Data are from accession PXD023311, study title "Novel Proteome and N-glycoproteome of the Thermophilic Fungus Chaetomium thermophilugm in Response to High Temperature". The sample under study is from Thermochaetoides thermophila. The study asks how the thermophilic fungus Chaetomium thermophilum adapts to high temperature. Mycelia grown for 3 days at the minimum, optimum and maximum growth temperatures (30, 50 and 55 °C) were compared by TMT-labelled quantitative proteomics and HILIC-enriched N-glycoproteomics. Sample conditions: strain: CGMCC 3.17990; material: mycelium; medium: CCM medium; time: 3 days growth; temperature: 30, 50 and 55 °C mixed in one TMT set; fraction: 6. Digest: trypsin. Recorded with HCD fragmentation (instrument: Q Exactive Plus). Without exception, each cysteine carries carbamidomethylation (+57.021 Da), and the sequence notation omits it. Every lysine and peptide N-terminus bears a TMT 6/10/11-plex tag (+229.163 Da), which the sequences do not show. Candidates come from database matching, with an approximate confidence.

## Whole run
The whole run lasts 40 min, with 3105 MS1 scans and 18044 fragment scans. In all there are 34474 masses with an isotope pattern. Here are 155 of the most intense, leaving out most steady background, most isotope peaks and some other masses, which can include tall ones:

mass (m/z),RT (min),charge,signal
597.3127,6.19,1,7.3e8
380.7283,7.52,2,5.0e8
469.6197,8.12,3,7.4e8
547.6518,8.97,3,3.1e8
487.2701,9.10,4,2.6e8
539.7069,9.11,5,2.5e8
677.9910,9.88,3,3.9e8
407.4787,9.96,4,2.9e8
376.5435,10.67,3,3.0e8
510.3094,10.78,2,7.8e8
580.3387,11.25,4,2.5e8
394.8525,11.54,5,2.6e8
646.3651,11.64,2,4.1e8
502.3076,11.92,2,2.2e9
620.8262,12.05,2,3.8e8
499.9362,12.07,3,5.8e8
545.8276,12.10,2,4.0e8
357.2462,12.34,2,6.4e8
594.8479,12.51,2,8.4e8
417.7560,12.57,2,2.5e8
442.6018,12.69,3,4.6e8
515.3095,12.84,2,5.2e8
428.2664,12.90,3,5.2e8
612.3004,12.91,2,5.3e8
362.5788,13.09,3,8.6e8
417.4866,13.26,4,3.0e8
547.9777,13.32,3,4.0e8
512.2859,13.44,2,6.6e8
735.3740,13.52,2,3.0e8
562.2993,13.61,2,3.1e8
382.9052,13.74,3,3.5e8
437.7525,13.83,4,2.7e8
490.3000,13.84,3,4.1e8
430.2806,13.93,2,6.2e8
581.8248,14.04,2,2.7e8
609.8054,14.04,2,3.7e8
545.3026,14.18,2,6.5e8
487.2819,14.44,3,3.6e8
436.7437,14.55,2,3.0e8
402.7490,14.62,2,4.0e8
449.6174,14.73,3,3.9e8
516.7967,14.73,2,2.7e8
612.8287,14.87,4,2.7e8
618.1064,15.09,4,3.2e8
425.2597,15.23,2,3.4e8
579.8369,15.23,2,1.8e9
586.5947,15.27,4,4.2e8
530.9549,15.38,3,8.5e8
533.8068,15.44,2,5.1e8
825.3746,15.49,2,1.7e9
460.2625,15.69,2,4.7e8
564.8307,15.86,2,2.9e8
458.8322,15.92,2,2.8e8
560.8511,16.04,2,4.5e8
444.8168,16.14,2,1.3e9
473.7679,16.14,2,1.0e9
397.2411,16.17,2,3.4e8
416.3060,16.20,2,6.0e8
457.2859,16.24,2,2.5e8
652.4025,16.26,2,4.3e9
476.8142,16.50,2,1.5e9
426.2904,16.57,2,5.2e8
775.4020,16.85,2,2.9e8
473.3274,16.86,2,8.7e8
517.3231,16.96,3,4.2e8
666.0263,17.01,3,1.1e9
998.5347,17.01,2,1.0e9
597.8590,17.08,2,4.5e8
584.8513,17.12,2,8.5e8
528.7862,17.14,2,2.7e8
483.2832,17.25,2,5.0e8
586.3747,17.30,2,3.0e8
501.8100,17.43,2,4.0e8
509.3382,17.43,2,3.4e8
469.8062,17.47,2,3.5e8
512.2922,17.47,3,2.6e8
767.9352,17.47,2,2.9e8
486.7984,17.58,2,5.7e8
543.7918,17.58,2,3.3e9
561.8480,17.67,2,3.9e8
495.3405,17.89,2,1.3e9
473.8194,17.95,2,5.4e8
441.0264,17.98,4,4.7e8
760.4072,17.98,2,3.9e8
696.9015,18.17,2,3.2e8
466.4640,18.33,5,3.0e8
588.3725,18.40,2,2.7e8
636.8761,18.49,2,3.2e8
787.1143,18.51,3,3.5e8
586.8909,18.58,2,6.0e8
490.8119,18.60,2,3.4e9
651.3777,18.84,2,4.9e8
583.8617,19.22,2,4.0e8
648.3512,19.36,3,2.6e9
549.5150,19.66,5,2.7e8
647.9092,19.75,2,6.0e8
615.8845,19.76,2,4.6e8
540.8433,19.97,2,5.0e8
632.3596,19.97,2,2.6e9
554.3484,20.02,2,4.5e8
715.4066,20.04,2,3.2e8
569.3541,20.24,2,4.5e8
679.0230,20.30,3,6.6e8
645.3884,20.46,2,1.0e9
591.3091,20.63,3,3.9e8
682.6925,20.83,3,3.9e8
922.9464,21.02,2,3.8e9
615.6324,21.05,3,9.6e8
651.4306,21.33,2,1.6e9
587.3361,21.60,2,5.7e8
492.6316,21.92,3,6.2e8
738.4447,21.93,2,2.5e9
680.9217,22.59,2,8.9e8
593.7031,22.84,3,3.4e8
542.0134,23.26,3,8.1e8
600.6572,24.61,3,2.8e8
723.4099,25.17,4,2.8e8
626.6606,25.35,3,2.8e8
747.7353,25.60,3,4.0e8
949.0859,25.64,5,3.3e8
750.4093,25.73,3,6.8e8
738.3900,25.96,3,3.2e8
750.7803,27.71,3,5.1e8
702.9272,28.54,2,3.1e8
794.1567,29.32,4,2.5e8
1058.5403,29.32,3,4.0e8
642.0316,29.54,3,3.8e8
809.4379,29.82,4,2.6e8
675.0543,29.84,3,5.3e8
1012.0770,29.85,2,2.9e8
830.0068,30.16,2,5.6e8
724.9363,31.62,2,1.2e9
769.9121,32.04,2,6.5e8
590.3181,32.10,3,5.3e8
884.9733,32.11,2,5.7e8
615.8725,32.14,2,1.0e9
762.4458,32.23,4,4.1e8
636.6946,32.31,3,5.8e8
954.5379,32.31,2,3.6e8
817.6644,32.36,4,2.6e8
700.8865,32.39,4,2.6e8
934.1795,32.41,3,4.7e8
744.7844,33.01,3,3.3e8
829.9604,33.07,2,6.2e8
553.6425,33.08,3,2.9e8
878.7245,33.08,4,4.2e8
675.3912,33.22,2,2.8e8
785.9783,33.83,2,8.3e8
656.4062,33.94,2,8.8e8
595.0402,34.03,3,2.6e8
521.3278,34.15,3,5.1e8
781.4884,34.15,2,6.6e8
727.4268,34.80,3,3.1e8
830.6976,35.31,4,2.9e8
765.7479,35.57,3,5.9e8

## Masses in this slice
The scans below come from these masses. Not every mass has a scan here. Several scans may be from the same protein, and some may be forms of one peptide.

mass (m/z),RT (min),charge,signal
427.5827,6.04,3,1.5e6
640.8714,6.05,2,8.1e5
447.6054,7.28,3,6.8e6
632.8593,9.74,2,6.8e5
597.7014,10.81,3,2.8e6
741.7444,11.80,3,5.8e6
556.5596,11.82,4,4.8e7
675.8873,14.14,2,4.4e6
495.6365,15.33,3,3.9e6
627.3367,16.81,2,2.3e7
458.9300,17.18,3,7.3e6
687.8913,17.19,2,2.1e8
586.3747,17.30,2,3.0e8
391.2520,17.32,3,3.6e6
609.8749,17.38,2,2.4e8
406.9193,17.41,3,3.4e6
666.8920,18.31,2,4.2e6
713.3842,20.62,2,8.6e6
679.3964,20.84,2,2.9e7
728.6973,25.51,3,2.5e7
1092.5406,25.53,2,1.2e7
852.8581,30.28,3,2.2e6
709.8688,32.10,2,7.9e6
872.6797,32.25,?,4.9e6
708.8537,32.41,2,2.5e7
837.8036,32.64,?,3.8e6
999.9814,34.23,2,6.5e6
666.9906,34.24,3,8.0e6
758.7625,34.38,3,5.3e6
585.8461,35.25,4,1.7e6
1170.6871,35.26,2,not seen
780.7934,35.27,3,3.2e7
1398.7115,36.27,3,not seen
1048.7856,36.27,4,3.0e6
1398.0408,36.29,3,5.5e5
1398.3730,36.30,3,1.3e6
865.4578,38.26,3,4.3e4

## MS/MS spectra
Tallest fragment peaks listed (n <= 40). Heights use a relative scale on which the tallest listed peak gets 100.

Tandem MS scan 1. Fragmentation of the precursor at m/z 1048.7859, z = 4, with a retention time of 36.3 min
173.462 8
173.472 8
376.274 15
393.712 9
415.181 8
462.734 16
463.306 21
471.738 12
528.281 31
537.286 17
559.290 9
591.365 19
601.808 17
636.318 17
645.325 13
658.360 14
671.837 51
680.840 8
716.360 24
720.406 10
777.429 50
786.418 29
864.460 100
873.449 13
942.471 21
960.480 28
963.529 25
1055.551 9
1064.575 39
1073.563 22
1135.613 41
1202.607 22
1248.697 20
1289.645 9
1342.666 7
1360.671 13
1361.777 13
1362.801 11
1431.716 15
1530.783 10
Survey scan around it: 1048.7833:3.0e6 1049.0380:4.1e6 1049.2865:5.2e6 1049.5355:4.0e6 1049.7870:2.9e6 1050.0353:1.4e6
Ion assignments:
376.274 y_1
463.306 y_2
591.365 y_3
720.406 y_4
777.429 y_5
864.460 y_6
963.529 y_7
1064.575 y_8
1135.613 y_9
1248.697 y_10
1361.777 y_11
559.290 b_3
658.360 b_4
786.418 b_5
873.449 b_6
960.480 b_7
1073.563 b_8
1202.607 b_9
1289.645 b_10
1360.671 b_11
1431.716 b_12
1530.783 b_13
942.471 b_7-18
1055.551 b_8-18
1342.666 b_11-18
415.181 int(AVED)
Candidate: AEEVQSSIESAAVEDLEASETPESILLATVSGEQSK (high)

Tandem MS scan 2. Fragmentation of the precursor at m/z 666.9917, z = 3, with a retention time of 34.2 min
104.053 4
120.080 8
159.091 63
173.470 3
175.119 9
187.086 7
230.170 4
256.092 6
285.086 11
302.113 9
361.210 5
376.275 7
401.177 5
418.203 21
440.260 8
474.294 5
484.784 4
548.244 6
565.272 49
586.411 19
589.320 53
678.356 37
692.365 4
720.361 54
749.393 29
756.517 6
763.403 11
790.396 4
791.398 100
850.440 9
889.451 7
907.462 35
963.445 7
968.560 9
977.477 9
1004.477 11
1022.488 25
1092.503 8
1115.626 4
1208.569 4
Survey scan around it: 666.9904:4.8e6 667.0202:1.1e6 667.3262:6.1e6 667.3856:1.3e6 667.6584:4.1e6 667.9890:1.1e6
Ion assignments:
175.119 y_1
418.203 y_4
565.272 y_5
678.356 y_6
749.393 y_7
850.440 y_8
907.462 y_9
1022.488 y_10
1208.569 y_11
361.210 b_1
474.294 b_2
589.320 b_3
720.361 b_4
791.398 b_5
977.477 b_6
1092.503 b_7
401.177 y_4-17
548.244 y_5-17
889.451 y_9-18
1004.477 y_10-18
692.365 a_4
763.403 a_5
302.113 int(WD)
104.053 Imm-M
120.080 Imm-F
159.091 Imm-W
230.170 cleaved tag
Candidate: MLDMAWDGTAIFGGER (high)

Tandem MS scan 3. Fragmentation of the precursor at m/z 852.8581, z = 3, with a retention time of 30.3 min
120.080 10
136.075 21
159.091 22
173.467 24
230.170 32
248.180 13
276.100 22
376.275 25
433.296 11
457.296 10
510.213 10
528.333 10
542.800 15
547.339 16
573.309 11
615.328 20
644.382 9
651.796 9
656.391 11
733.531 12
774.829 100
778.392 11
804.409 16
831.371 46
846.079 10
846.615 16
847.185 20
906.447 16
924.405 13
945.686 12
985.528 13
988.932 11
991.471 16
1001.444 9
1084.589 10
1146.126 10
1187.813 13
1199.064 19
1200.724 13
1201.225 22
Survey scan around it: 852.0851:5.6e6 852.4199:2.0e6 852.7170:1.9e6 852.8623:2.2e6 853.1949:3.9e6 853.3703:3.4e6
Ion assignments:
376.275 y_1
733.531 y_2
846.615 y_3
945.686 y_4
1187.813 y_6
457.296 b_2
528.333 b_3
656.391 b_4
985.528 b_7
1084.589 b_8
847.185 parent-17^3+
230.170 cleaved tag
Candidate: NIAQNTNVATIELVLKK (high)

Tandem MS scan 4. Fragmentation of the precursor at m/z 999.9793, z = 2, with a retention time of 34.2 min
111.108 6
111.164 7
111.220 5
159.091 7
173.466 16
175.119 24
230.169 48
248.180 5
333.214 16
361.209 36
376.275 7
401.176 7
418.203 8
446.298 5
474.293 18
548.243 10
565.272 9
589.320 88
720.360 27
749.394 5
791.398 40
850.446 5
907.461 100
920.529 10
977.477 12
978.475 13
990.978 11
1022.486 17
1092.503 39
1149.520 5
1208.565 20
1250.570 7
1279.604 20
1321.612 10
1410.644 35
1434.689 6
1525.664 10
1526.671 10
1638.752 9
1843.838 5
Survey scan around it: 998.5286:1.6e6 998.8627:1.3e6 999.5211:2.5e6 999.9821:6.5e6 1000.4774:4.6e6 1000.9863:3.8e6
The same neutral mass as scan 2, at another charge and at about the same time. Shared peaks include that scan's y_1, y_4, y_5, y_7, y_8, y_9, y_10 and y_11.
Ion assignments:
175.119 y_1
418.203 y_4
565.272 y_5
749.394 y_7
850.446 y_8
907.461 y_9
1022.486 y_10
1208.565 y_11
1279.604 y_12
1410.644 y_13
1525.664 y_14
1638.752 y_15
361.209 b_1
474.293 b_2
589.320 b_3
720.360 b_4
791.398 b_5
977.477 b_6
1092.503 b_7
1149.520 b_8
1250.570 b_9
1321.612 b_10
1434.689 b_11
401.176 y_4-17
548.243 y_5-17
333.214 a_1
446.298 a_2
990.978 parent-18^2+
159.091 Imm-W
230.169 cleaved tag
978.475 b_6 isotope
1526.671 y_14 isotope
Candidate: MLDMAWDGTAIFGGER (high)

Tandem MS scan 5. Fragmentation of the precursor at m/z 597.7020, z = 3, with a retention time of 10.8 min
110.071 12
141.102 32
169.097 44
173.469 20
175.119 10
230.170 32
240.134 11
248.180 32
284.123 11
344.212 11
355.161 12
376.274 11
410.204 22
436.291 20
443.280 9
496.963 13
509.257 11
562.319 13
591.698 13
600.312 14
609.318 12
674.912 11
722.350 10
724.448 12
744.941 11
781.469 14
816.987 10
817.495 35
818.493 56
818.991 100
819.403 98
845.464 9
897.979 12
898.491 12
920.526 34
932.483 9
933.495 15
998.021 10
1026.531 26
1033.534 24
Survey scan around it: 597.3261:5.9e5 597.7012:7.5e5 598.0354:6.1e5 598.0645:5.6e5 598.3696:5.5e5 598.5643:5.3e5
Ion assignments:
376.274 y_1
920.526 y_7
674.912 y_9^2+
724.448 y_10^2+
344.212 b_1
443.280 b_2
436.291 b_4^2+
591.698 parent-18^3+
230.170 cleaved tag
Candidate: NVAKPTSATSK (fairly high)

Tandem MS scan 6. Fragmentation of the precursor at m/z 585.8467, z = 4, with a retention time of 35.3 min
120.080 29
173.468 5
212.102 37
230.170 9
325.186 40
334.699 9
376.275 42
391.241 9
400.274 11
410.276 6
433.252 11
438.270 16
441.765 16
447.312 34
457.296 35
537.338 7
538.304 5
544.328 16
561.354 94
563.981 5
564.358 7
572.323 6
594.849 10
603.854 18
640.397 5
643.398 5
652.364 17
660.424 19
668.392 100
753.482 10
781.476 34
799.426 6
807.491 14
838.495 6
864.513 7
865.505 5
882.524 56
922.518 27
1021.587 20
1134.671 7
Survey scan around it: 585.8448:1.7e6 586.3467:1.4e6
Ion assignments:
376.275 y_1
447.312 y_2
561.354 y_3
660.424 y_4
807.491 y_5
922.518 y_6
1021.587 y_7
1134.671 y_8
400.274 b_2
457.296 b_3
668.392 b_5
781.476 b_6
882.524 b_7
544.328 y_3-17
643.398 y_4-17
864.513 b_7-18
640.397 a_5
753.482 a_6
212.102 int(PN)
325.186 int(PNL)
438.270 int(PNLL)
537.338 int(PNLLV)
652.364 int(PNLLVD)
120.080 Imm-F
230.170 cleaved tag
Candidate: GLGPNLTPNLLVDFVNAK (high)

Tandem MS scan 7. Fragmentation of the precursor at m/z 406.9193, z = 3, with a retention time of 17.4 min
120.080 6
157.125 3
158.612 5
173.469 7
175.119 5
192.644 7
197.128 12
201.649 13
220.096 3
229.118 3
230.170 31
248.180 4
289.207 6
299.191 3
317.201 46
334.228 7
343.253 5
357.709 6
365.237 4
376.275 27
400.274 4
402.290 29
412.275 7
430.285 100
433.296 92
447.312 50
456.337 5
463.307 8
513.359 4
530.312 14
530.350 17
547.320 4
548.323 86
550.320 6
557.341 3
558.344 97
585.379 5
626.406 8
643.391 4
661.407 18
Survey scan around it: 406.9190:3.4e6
Ion assignments:
376.275 y_1
433.296 y_2
548.323 y_3
661.407 y_4
317.201 b_1
430.285 b_2
558.344 b_3
530.312 y_3-18
643.391 y_4-18
412.275 b_2-18
289.207 a_1
402.290 a_2
530.350 a_3
229.118 int(ID)
230.170 cleaved tag
Candidate: SIQIDGK (high)

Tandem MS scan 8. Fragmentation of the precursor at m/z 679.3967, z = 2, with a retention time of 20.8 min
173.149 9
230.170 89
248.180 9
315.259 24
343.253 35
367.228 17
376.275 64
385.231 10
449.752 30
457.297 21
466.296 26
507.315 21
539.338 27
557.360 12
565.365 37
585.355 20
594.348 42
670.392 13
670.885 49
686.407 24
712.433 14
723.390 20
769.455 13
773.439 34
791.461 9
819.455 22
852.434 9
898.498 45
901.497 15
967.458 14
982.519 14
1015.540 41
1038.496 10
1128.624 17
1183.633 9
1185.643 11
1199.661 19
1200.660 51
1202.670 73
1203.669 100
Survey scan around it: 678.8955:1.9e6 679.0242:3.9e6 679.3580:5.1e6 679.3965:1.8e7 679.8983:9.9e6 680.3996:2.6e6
Ion assignments:
376.275 y_1
539.338 y_2
686.407 y_3
773.439 y_4
901.497 y_5
1015.540 y_6
343.253 b_1
457.297 b_2
585.355 b_3
819.455 b_5
982.519 b_6
315.259 a_1
557.360 a_3
791.461 a_5
670.392 parent-18^2+
670.885 parent-17^2+
230.170 cleaved tag
Candidate: LNQSFYK (high)
Probable second peptide in the scan: HVVFGEVADEESMK [z=3] - b_2 466.296, y_2 507.315, b_3 565.365, y_3 594.348, b_4 712.433, y_4 723.390, b_5 769.455, y_5 852.434, b_6 898.498, y_6 967.458, y_7 1038.496, b_9 1183.633

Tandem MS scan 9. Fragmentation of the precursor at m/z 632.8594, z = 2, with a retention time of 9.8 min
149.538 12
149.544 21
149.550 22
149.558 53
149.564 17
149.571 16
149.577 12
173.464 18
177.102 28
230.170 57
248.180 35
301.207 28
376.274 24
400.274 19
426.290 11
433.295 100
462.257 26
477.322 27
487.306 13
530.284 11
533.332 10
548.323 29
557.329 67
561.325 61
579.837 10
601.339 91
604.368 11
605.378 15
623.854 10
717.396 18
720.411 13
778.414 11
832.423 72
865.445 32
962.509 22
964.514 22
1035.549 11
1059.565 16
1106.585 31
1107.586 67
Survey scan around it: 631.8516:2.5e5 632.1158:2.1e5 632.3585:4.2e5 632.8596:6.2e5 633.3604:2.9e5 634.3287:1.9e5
Ion assignments:
376.274 y_1
433.295 y_2
548.323 y_3
778.414 y_5
865.445 y_6
964.514 y_7
301.207 b_1
400.274 b_2
487.306 b_3
717.396 b_5
832.423 b_6
623.854 parent-18^2+
230.170 cleaved tag
Candidate: AVSTEDGK (high)

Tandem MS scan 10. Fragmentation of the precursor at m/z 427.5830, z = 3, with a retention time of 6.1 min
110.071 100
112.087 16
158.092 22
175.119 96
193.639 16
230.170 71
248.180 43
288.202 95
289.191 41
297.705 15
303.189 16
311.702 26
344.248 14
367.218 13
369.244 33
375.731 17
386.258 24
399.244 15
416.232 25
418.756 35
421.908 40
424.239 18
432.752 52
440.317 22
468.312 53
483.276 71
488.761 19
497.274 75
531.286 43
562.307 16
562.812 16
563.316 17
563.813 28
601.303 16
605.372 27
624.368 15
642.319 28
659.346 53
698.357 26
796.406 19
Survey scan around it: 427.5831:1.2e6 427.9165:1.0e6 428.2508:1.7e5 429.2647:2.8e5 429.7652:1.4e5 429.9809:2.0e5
Ion assignments:
175.119 y_1
288.202 y_2
531.286 y_4
659.346 y_5
796.406 y_6
193.639 b_1^2+
311.702 b_3^2+
375.731 b_4^2+
432.752 b_5^2+
497.274 b_6^2+
158.092 y_1-17
642.319 y_5-17
468.312 b_2-17
605.372 b_3-17
303.189 b_3-17^2+
367.218 b_4-17^2+
424.239 b_5-17^2+
488.761 b_6-17^2+
421.908 parent-17^3+
110.071 Imm-H
112.087 Imm-R-17
230.170 cleaved tag
Candidate: RVHQNEIR (high)

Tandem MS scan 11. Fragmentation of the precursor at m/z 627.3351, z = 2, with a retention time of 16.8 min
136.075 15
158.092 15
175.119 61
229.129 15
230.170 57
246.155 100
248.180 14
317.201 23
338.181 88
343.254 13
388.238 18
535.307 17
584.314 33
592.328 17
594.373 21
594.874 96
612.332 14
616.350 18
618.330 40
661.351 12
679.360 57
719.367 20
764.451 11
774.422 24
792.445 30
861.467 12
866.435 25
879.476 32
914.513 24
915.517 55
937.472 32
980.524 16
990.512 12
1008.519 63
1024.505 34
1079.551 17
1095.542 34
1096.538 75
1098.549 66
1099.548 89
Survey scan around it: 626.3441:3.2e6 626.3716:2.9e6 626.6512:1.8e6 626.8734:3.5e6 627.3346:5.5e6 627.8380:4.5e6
Ion assignments:
175.119 y_1
246.155 y_2
719.367 y_7
866.435 y_8
937.472 y_9
317.201 b_1
388.238 b_2
535.307 b_3
592.328 b_4
679.360 b_5
792.445 b_6
879.476 b_7
1008.519 b_8
1079.551 b_9
158.092 y_1-17
229.129 y_2-17
661.351 b_5-18
861.467 b_7-18
990.512 b_8-18
764.451 a_6
980.524 a_8
618.330 parent-18^2+
230.170 cleaved tag
Candidate: SAFGSISEAR (high)

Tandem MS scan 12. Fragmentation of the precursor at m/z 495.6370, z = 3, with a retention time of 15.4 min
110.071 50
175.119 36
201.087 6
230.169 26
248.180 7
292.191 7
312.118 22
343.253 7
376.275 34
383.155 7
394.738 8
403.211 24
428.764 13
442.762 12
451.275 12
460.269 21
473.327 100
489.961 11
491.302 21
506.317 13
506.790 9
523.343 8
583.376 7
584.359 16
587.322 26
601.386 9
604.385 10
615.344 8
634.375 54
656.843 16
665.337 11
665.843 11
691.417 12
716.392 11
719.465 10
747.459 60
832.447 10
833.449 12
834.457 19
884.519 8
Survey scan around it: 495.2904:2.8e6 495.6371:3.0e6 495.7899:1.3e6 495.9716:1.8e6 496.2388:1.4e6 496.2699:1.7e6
Ion assignments:
376.275 y_1
473.327 y_2
601.386 y_3
343.253 b_1
506.317 b_2
634.375 b_3
747.459 b_4
884.519 b_5
442.762 b_5^2+
506.790 b_6^2+
583.376 y_3-18
584.359 y_3-17
719.465 a_4
489.961 parent-17^3+
110.071 Imm-H
230.169 cleaved tag
Candidate: IYQLHQPK (high)

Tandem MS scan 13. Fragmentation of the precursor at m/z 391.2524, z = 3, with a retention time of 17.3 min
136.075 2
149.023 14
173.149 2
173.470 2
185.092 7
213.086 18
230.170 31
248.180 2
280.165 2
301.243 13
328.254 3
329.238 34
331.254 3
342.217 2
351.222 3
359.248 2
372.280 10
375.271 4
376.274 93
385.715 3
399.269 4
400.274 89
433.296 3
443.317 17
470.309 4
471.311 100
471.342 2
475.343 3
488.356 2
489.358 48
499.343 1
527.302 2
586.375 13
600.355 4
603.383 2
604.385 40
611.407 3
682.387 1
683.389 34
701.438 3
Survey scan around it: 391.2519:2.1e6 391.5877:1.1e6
Ion assignments:
376.274 y_1
489.358 y_2
604.385 y_3
701.438 y_4
351.222 y_4^2+
329.238 b_1
400.274 b_2
471.311 b_3
683.389 b_5
359.248 y_1-17
586.375 y_3-18
342.217 y_4-18^2+
301.243 a_1
372.280 a_2
443.317 a_3
185.092 int(PD-28)
213.086 int(PD)
230.170 cleaved tag
Candidate: VAAPDLK (high)

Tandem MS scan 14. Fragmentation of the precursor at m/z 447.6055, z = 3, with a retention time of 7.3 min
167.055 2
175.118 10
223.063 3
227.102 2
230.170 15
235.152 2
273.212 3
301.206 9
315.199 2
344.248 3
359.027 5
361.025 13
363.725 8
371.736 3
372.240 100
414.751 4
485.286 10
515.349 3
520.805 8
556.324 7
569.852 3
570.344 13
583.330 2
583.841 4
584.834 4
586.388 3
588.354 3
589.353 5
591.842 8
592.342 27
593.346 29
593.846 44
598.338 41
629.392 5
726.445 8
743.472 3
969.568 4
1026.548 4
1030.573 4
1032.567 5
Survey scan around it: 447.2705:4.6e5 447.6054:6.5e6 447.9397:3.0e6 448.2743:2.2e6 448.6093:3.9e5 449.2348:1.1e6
Ion assignments:
175.118 y_1
743.472 y_4
969.568 y_6
485.286 y_6^2+
520.805 y_7^2+
301.206 b_1
372.240 b_2
598.338 b_4
515.349 y_2-17
629.392 y_3-17
315.199 y_3-17^2+
726.445 y_4-17
363.725 y_4-17^2+
273.212 a_1
344.248 a_2
570.344 a_4
227.102 int(PE)
230.170 cleaved tag
Candidate: AAPEPNKR (high)

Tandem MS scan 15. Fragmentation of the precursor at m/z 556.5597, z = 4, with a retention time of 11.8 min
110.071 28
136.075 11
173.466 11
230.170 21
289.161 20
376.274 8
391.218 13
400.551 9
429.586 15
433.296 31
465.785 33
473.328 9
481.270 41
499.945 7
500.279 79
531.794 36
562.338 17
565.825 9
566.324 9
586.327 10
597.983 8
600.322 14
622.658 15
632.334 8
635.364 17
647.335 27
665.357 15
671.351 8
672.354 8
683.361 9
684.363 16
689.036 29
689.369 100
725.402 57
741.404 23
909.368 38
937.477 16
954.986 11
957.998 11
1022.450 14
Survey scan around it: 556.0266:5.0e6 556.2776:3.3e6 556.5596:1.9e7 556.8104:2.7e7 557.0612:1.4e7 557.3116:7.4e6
Ion assignments:
376.274 y_1
433.296 y_2
562.338 y_3
725.402 y_4
937.477 y_6
647.335 y_9^2+
632.334 y_12^3+
465.785 b_4^2+
565.825 b_6^2+
429.586 b_7^3+
500.279 b_9^3+
635.364 b_7-17^2+
741.404 b_9-17^2+
136.075 Imm-Y
230.170 cleaved tag
566.324 b_6^2+ isotope
Candidate: VKEDAERPDYEGK (high)

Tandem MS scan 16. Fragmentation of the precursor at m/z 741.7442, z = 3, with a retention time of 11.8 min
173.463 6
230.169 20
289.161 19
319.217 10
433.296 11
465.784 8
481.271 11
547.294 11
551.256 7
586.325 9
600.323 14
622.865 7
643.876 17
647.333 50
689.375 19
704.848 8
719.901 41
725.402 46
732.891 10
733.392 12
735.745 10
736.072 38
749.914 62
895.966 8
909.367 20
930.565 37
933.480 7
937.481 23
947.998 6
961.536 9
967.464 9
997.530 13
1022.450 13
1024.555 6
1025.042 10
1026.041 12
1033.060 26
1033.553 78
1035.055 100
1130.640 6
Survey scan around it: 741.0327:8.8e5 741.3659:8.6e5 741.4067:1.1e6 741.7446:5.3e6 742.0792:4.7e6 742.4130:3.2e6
Same neutral mass as scan 15, in a different charge state and at about the same time. Shared peaks include scan 15's b_4^2+, y_2, y_4, y_6 and y_9^2+.
Ion assignments:
433.296 y_2
725.402 y_4
937.481 y_6
547.294 y_7^2+
647.333 y_9^2+
704.848 y_10^2+
947.998 y_12^2+
930.565 b_4
465.784 b_4^2+
1130.640 b_6
643.876 b_7^2+
749.914 b_9^2+
895.966 b_11^2+
735.745 parent-18^3+
736.072 parent-17^3+
230.169 cleaved tag
Candidate: VKEDAERPDYEGK (high)

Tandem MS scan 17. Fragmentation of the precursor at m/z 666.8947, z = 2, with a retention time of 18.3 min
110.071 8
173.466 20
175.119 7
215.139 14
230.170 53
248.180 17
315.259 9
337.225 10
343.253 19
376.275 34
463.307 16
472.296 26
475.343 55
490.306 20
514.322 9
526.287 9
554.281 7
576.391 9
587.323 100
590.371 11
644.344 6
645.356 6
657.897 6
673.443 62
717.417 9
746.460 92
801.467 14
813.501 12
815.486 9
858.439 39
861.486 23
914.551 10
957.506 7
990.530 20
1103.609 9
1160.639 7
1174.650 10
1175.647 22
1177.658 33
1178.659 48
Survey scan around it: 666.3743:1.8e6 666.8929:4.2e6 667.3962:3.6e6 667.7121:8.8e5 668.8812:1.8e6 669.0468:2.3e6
Ion assignments:
376.275 y_1
475.343 y_2
590.371 y_3
746.460 y_5
861.486 y_6
990.530 y_7
343.253 b_1
472.296 b_2
587.323 b_3
644.344 b_4
858.439 b_6
957.506 b_7
315.259 a_1
230.170 cleaved tag
Candidate: LEN(deam)GVDVK (fairly high)

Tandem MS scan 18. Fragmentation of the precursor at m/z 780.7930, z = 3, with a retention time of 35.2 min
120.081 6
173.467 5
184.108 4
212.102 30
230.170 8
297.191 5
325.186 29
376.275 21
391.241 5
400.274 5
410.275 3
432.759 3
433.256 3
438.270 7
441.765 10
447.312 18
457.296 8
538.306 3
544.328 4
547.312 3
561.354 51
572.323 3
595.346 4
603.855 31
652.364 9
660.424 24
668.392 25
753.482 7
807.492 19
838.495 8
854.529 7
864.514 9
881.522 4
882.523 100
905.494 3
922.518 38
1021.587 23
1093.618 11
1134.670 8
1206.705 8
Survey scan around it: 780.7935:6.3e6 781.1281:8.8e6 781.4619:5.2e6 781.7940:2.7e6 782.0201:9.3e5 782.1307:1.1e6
The same neutral mass as scan 6, in a different charge state and at about the same time. Recurring here: that scan's y_1, y_2, y_3, y_4, y_5, y_6, y_7 and y_8.
Ion assignments:
376.275 y_1
447.312 y_2
561.354 y_3
660.424 y_4
807.492 y_5
922.518 y_6
1021.587 y_7
1134.670 y_8
400.274 b_2
457.296 b_3
668.392 b_5
882.523 b_7
1093.618 b_9
1206.705 b_10
544.328 y_3-17
905.494 y_6-17
864.514 b_7-18
854.529 a_7
184.108 int(PN-28)
212.102 int(PN)
325.186 int(PNL)
438.270 int(PNLL)
652.364 int(PNLLVD)
120.081 Imm-F
230.170 cleaved tag
Candidate: GLGPNLTPNLLVDFVNAK (high)

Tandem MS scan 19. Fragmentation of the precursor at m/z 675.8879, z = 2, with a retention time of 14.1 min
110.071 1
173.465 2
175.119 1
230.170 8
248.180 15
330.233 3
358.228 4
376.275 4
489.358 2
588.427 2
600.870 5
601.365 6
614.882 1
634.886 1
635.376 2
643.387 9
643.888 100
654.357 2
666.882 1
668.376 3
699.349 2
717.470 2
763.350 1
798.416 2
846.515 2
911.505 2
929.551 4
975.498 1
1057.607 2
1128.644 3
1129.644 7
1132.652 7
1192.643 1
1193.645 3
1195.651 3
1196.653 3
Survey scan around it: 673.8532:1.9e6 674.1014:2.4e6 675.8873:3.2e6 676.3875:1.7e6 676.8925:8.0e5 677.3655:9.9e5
Ion assignments:
376.275 y_1
489.358 y_2
588.427 y_3
717.470 y_4
846.515 y_5
358.228 b_1
763.350 b_4
975.498 b_6
929.551 y_6-64
699.349 b_4-64
798.416 b_5-64
911.505 b_6-64
330.233 a_1
643.888 parent-64^2+
666.882 parent-18^2+
230.170 cleaved tag
Candidate: QM(ox)EEVLK (fairly high)

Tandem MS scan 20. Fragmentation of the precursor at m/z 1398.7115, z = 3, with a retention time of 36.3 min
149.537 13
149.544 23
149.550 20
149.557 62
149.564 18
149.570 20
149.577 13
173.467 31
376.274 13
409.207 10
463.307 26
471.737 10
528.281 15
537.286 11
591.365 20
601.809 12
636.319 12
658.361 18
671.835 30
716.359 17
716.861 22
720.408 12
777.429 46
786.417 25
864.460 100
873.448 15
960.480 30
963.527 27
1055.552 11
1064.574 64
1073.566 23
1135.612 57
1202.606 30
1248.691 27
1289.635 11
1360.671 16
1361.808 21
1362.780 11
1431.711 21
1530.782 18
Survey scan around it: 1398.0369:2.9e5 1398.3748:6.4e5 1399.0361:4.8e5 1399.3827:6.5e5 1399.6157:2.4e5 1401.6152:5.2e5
Ion assignments:
376.274 y_1
463.307 y_2
591.365 y_3
720.408 y_4
777.429 y_5
864.460 y_6
963.527 y_7
1064.574 y_8
1135.612 y_9
1248.691 y_10
658.361 b_4
786.417 b_5
873.448 b_6
960.480 b_7
1073.566 b_8
1202.606 b_9
1289.635 b_10
1360.671 b_11
1431.711 b_12
1530.782 b_13
1055.552 b_8-18
Candidate: AEEVQSSIESAAVEDLEASETPESILLATVSGEQSK isolated at M+2 (high)

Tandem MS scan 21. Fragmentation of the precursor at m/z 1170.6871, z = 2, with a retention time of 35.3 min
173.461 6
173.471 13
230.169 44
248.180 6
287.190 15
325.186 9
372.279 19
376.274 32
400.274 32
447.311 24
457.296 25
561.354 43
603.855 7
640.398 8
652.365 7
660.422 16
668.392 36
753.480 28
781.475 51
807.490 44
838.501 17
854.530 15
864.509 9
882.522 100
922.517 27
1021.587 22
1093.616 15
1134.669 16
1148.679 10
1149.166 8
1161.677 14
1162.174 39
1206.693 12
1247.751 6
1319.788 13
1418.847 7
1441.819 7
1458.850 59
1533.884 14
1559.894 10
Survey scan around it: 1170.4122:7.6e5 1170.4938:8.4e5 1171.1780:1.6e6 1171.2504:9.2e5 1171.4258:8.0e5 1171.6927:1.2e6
The same neutral mass as scan 6, at another charge and at about the same time. Shared peaks include that scan's y_1, y_2, y_3, y_4, y_5, y_6, y_7 and y_8.
Ion assignments:
376.274 y_1
447.311 y_2
561.354 y_3
660.422 y_4
807.490 y_5
922.517 y_6
1021.587 y_7
1134.669 y_8
1247.751 y_9
1458.850 y_11
1559.894 y_12
287.190 b_1
400.274 b_2
457.296 b_3
668.392 b_5
781.475 b_6
882.522 b_7
1093.616 b_9
1206.693 b_10
1319.788 b_11
1418.847 b_12
1533.884 b_13
1441.819 y_11-17
864.509 b_7-18
372.279 a_2
640.398 a_5
753.480 a_6
854.530 a_7
1161.677 parent-18^2+
1162.174 parent-17^2+
325.186 int(PNL)
652.365 int(PNLLVD)
230.169 cleaved tag
Candidate: GLGPNLTPNLLVDFVNAK (high)

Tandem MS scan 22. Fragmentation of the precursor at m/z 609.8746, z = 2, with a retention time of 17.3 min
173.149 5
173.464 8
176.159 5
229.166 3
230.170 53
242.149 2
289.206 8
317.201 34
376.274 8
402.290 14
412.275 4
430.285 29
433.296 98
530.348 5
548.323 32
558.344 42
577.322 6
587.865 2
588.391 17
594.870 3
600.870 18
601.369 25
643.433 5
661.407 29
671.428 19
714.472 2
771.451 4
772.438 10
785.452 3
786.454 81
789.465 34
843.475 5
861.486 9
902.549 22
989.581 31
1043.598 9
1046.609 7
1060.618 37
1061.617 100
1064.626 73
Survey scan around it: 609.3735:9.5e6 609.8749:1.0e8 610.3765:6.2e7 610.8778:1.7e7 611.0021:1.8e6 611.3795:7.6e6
The same neutral mass as scan 7, in a different charge state and at about the same time. The peaks in common include scan 7's b_1, b_2, b_3, y_1, y_2, y_3 and y_4.
Ion assignments:
376.274 y_1
433.296 y_2
548.323 y_3
661.407 y_4
789.465 y_5
902.549 y_6
317.201 b_1
430.285 b_2
558.344 b_3
671.428 b_4
786.454 b_5
843.475 b_6
771.451 y_5-18
772.438 y_5-17
412.275 b_2-18
289.206 a_1
402.290 a_2
530.348 a_3
643.433 a_4
600.870 parent-18^2+
242.149 int(IQ)
230.170 cleaved tag
601.369 parent-18^2+ isotope
Candidate: SIQIDGK (high)

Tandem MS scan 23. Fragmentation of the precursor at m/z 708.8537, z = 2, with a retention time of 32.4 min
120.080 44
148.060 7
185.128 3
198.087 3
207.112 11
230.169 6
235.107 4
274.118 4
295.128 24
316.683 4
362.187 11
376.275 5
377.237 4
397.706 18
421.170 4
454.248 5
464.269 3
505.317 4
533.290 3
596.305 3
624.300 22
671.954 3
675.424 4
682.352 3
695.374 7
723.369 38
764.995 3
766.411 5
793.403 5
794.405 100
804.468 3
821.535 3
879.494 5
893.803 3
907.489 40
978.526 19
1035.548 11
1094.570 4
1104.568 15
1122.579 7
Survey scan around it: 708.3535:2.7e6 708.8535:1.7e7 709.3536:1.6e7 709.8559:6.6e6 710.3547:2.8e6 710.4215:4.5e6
Ion assignments:
148.060 y_1
295.128 y_2
793.403 y_8
377.237 b_1
464.269 b_2
624.300 b_3
723.369 b_4
794.405 b_5
907.489 b_6
978.526 b_7
1035.548 b_8
1122.579 b_9
421.170 y_4-18
1104.568 b_9-18
596.305 a_3
695.374 a_4
766.411 a_5
879.494 a_6
185.128 int(AL)
207.112 int(SF-28)
235.107 int(SF)
120.080 Imm-F
230.169 cleaved tag
Candidate: FSCVALAGSFE (high)

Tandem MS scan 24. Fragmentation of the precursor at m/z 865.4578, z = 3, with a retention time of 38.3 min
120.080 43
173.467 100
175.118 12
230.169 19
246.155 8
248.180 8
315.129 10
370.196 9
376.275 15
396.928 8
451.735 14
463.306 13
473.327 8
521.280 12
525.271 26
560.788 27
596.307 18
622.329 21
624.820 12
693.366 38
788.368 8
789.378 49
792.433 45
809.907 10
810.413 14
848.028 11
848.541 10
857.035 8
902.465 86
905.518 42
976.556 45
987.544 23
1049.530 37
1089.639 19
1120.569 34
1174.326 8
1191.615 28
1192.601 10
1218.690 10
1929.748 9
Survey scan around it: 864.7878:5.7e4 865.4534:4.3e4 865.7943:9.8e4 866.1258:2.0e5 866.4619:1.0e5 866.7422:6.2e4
Ion assignments:
175.118 y_1
246.155 y_2
521.280 y_4
622.329 y_5
693.366 y_6
792.433 y_7
905.518 y_8
976.556 y_9
1089.639 y_10
789.378 b_5
902.465 b_6
1049.530 b_7
1120.569 b_8
1191.615 b_9
315.129 int(GEQ)
120.080 Imm-F
230.169 cleaved tag
Candidate: ETVDDLFAAGEQLALVATFQAR (high)

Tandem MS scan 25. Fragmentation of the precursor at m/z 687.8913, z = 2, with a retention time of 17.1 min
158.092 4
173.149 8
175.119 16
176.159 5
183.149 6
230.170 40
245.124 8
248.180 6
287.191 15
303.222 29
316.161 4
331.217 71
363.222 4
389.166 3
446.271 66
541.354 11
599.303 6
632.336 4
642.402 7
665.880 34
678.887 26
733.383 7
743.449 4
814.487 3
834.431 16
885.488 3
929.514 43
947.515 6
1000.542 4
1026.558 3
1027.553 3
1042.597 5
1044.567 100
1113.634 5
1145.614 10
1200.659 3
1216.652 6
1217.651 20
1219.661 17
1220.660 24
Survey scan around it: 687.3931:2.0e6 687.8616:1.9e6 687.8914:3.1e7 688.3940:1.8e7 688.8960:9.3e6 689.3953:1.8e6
Ion assignments:
175.119 y_1
446.271 y_4
632.336 y_6
733.383 y_7
834.431 y_8
947.515 y_9
1044.567 y_10
331.217 b_1
541.354 b_3
642.402 b_4
743.449 b_5
814.487 b_6
929.514 b_7
1042.597 b_8
1113.634 b_9
1200.659 b_10
158.092 y_1-17
245.124 y_2-17
316.161 y_3-17
1026.558 y_10-18
303.222 a_1
678.887 parent-18^2+
389.166 int(TTAD)
599.303 int(PITTAD)
230.170 cleaved tag
1027.553 y_10-18 isotope
Candidate: TPITTADLASR (high)

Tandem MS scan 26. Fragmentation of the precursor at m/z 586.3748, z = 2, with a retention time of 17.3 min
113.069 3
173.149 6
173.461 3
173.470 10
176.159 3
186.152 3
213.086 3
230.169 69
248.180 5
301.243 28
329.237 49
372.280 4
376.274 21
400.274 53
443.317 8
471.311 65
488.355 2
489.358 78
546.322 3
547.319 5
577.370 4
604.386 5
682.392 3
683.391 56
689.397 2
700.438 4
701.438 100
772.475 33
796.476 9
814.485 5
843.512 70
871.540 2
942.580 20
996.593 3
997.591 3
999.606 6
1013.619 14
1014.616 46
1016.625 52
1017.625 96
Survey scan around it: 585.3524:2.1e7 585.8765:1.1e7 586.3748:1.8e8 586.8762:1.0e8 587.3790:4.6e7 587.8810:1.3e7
The same neutral mass as scan 13, at another charge and at about the same time. The peaks in common include that scan's b_1, b_2, b_3, b_5, y_1, y_2, y_3 and y_4.
Ion assignments:
376.274 y_1
489.358 y_2
604.386 y_3
701.438 y_4
772.475 y_5
843.512 y_6
329.237 b_1
400.274 b_2
471.311 b_3
683.391 b_5
796.476 b_6
301.243 a_1
372.280 a_2
443.317 a_3
577.370 parent-18^2+
213.086 int(PD)
230.169 cleaved tag
Candidate: VAAPDLK (high)

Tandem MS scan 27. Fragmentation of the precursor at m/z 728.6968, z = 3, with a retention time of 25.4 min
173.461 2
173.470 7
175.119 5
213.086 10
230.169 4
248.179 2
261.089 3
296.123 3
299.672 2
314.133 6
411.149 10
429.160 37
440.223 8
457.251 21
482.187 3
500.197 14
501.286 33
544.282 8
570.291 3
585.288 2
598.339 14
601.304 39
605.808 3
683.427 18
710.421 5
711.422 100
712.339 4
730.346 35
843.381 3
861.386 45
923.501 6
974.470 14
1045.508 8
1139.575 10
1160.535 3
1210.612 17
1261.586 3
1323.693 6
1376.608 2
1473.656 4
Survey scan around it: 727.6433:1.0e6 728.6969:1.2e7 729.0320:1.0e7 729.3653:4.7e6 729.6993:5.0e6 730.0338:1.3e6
Ion assignments:
175.119 y_1
457.251 y_4
544.282 y_5
601.304 y_6
730.346 y_7
861.386 y_8
974.470 y_9
1045.508 y_10
1160.535 y_11
1261.586 y_12
1376.608 y_13
1473.656 y_14
501.286 b_3
598.339 b_4
711.422 b_5
923.501 b_7
1139.575 b_9
1210.612 b_10
1323.693 b_11
440.223 y_4-17
712.339 y_7-18
843.381 y_8-18
683.427 a_5
213.086 int(DP)
261.089 int(ME)
296.123 int(PDT-18)
314.133 int(PDT)
429.160 int(PDTD)
500.197 int(PDTDA)
230.169 cleaved tag
Candidate: VGDPLPDTDALMEGSPGQR (high)

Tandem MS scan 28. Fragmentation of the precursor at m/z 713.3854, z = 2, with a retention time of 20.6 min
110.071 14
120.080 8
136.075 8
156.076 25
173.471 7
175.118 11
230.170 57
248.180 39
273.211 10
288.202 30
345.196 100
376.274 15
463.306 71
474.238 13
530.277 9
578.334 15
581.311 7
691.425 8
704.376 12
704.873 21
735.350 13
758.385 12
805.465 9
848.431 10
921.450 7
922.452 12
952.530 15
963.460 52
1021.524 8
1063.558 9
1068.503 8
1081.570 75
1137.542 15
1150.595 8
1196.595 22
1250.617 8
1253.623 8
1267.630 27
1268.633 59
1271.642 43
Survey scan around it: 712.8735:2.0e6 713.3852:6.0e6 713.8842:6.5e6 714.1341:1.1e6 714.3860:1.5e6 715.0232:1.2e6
Ion assignments:
376.274 y_1
463.306 y_2
578.334 y_3
805.465 y_5
952.530 y_6
1081.570 y_7
345.196 b_1
474.238 b_2
735.350 b_4
848.431 b_5
963.460 b_6
1063.558 y_7-18
704.376 parent-18^2+
704.873 parent-17^2+
120.080 Imm-F
230.170 cleaved tag
Candidate: N(deam)EFNLDSK (high)

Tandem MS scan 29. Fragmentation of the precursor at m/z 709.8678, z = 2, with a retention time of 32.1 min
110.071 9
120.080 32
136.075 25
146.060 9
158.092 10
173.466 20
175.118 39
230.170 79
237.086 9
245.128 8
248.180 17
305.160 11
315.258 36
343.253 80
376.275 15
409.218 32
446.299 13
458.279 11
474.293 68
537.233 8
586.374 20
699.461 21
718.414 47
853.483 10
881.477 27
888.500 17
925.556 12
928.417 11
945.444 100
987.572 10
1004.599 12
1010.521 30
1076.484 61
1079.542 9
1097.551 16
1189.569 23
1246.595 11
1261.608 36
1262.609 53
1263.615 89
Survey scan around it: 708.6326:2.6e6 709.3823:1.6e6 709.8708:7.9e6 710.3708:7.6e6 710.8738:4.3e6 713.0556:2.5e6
Ion assignments:
175.118 y_1
409.218 y_3
945.444 y_7
1076.484 y_8
343.253 b_1
474.293 b_2
718.414 b_4
881.477 b_5
1010.521 b_6
1097.551 b_7
158.092 y_1-17
305.160 y_2-17
928.417 y_7-17
1079.542 b_7-18
315.258 a_1
446.299 a_2
853.483 a_5
245.128 int(PF)
537.233 int(PFYE)
120.080 Imm-F
136.075 Imm-Y
230.170 cleaved tag
Candidate: LMPFYESFR (high)

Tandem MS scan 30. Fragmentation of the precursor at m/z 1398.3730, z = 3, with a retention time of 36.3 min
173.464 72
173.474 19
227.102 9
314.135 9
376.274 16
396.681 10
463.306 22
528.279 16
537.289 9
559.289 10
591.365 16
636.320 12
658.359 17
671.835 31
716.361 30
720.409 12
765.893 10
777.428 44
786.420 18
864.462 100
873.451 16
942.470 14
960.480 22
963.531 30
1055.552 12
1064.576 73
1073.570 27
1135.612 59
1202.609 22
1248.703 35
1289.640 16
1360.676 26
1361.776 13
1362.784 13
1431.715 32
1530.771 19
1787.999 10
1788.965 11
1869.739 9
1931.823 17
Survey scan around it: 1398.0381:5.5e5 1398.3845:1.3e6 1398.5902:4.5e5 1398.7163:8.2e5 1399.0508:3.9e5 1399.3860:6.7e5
Ion assignments:
376.274 y_1
463.306 y_2
591.365 y_3
720.409 y_4
777.428 y_5
864.462 y_6
963.531 y_7
1064.576 y_8
1135.612 y_9
1248.703 y_10
1361.776 y_11
1787.999 y_15
559.289 b_3
658.359 b_4
786.420 b_5
873.451 b_6
960.480 b_7
1073.570 b_8
1202.609 b_9
1289.640 b_10
1360.676 b_11
1431.715 b_12
1530.771 b_13
942.470 b_7-18
1055.552 b_8-18
227.102 int(PE)
314.135 int(PES)
1362.784 y_11 isotope
Candidate: AEEVQSSIESAAVEDLEASETPESILLATVSGEQSK isolated at M+1 (high)

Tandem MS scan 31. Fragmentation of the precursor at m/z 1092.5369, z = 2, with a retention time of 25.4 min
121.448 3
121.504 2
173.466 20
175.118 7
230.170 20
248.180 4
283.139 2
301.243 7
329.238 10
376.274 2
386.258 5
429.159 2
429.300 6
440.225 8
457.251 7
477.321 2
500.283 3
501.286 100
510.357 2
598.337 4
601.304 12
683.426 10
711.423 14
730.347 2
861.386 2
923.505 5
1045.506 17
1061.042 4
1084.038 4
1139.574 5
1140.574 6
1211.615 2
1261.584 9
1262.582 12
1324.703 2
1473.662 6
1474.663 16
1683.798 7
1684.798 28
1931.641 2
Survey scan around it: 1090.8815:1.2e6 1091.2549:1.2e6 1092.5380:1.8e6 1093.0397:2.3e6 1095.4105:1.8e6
The same neutral mass as scan 27, in a different charge state and at about the same time. Shared peaks include that scan's y_1, y_4, y_6, y_7, y_8, y_10, y_12 and y_14.
Ion assignments:
175.118 y_1
457.251 y_4
601.304 y_6
730.347 y_7
861.386 y_8
1045.506 y_10
1261.584 y_12
1473.662 y_14
1683.798 y_16
329.238 b_1
386.258 b_2
501.286 b_3
598.337 b_4
711.423 b_5
923.505 b_7
1139.574 b_9
440.225 y_4-17
301.243 a_1
683.426 a_5
283.139 int(PGQ)
429.159 int(PDTD)
230.170 cleaved tag
1140.574 b_9 isotope
1262.582 y_12 isotope
Candidate: VGDPLPDTDALMEGSPGQR (high)

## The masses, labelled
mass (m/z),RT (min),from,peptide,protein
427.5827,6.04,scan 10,RVHQNEIR,Putative polyadenylated RNA protein (G0SFK3)
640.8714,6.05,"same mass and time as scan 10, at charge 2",RVHQNEIR,Putative polyadenylated RNA protein (G0SFK3)
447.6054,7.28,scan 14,AAPEPNKR,Putative polyadenylated RNA protein (G0SFK3)
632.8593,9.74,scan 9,AVSTEDGK,Putative GTP-binding protein (G0RXZ2)
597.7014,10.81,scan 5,NVAKPTSATSK,Thymocyte nuclear protein 1 (G0S386)
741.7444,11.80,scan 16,VKEDAERPDYEGK,Ubiquitin carboxyl-terminal hydrolase (G0S5G5)
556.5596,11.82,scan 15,VKEDAERPDYEGK,Ubiquitin carboxyl-terminal hydrolase (G0S5G5)
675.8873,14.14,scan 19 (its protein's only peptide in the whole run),QM(ox)EEVLK,Reductase-like protein (G0S0W6) (rests on one peptide)
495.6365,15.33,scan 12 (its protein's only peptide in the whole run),IYQLHQPK,Protein-S-isoprenylcysteine O-methyltransferase (G0SHB6) (rests on one peptide)
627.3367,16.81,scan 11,SAFGSISEAR,Putative polyadenylated RNA protein (G0SFK3)
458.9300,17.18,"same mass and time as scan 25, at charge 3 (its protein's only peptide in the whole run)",TPITTADLASR,Proteasome subunit alpha type (G0SD84) (rests on one peptide)
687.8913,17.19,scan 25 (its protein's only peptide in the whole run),TPITTADLASR,Proteasome subunit alpha type (G0SD84) (rests on one peptide)
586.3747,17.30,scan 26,VAAPDLK,UDP-galactopyranose mutase-like protein (G0RZF1)
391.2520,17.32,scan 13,VAAPDLK,UDP-galactopyranose mutase-like protein (G0RZF1)
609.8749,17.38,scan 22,SIQIDGK,Putative GTP-binding protein (G0RXZ2)
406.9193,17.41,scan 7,SIQIDGK,Putative GTP-binding protein (G0RXZ2)
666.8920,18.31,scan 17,LEN(deam)GVDVK,Thymocyte nuclear protein 1 (G0S386)
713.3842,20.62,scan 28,N(deam)EFNLDSK,Putative GTP-binding protein (G0RXZ2)
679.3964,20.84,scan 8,LNQSFYK,UDP-galactopyranose mutase-like protein (G0RZF1)
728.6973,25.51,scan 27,VGDPLPDTDALMEGSPGQR,Redoxin domain-containing protein (G0S2K2)
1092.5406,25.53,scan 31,VGDPLPDTDALMEGSPGQR,Redoxin domain-containing protein (G0S2K2)
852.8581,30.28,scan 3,NIAQNTNVATIELVLKK,TIF32
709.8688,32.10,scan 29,LMPFYESFR,TIF32
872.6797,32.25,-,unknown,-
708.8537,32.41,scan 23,FSCVALAGSFE,Ubiquitin carboxyl-terminal hydrolase (G0S5G5)
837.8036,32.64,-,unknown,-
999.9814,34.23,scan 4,MLDMAWDGTAIFGGER,Redoxin domain-containing protein (G0S2K2)
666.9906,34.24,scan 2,MLDMAWDGTAIFGGER,Redoxin domain-containing protein (G0S2K2)
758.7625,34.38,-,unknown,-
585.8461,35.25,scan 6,GLGPNLTPNLLVDFVNAK,Dolichyl-diphosphooligosaccharide--protein glycosyltransferase subunit WBP1 (G0RZZ1)
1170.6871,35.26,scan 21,GLGPNLTPNLLVDFVNAK,Dolichyl-diphosphooligosaccharide--protein glycosyltransferase subunit WBP1 (G0RZZ1)
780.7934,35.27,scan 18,GLGPNLTPNLLVDFVNAK,Dolichyl-diphosphooligosaccharide--protein glycosyltransferase subunit WBP1 (G0RZZ1)
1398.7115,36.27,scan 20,AEEVQSSIESAAVEDLEASETPESILLATVSGEQSK isolated at M+2,TIF32
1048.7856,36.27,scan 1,AEEVQSSIESAAVEDLEASETPESILLATVSGEQSK,TIF32
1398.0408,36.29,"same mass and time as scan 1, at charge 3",AEEVQSSIESAAVEDLEASETPESILLATVSGEQSK,TIF32
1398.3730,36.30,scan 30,AEEVQSSIESAAVEDLEASETPESILLATVSGEQSK isolated at M+1,TIF32
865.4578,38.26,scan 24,ETVDDLFAAGEQLALVATFQAR,Dolichyl-diphosphooligosaccharide--protein glycosyltransferase subunit WBP1 (G0RZZ1)

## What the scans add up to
- Scans 1, 3, 20, 29 and 30: 3 peptides of Eukaryotic translation initiation factor 3 subunit A (TIF32, G0SHB1, Chaetomium thermophilum). These scans cover residues 78-94, 110-145 and 777-785 of its 1086 residues.
- Scans 2, 4, 27 and 31: 2 peptides of Redoxin domain-containing protein (CTHT_0017520, G0S2K2, Chaetomium thermophilum). These scans cover residues 44-62 and 147-162 of its 206 residues.
- Scans 5 and 17: 2 peptides of Thymocyte nuclear protein 1 (CTHT_0020080, G0S386, Chaetomium thermophilum). These scans cover residues 39-49 and 158-165 of its 315 residues.
- Scans 6, 18, 21 and 24: 2 peptides of Dolichyl-diphosphooligosaccharide--protein glycosyltransferase subunit WBP1 (CTHT_0008130, G0RZZ1, Chaetomium thermophilum). These scans cover residues 91-108 and 227-248 of its 476 residues.
- Scans 7, 9, 22 and 28: 3 peptides of Putative GTP-binding protein (CTHT_0004810, G0RXZ2, Chaetomium thermophilum). These scans cover residues 44-51, 62-68 and 143-150 of its 224 residues.
- Scans 8, 13 and 26: 2 peptides of UDP-galactopyranose mutase-like protein (CTHT_0002740, G0RZF1, Chaetomium thermophilum). These scans cover residues 181-187 and 495-501 of its 515 residues.
- Scans 10, 11 and 14: 3 peptides of Putative polyadenylated RNA protein (CTHT_0071140, G0SFK3, Chaetomium thermophilum). These scans cover residues 86-93, 157-164 and 204-213 of its 485 residues.
- Scans 15, 16 and 23: 2 peptides of Ubiquitin carboxyl-terminal hydrolase (CTHT_0032880, G0S5G5, Chaetomium thermophilum). These scans cover residues 80-92 and 240-250 of its 250 residues.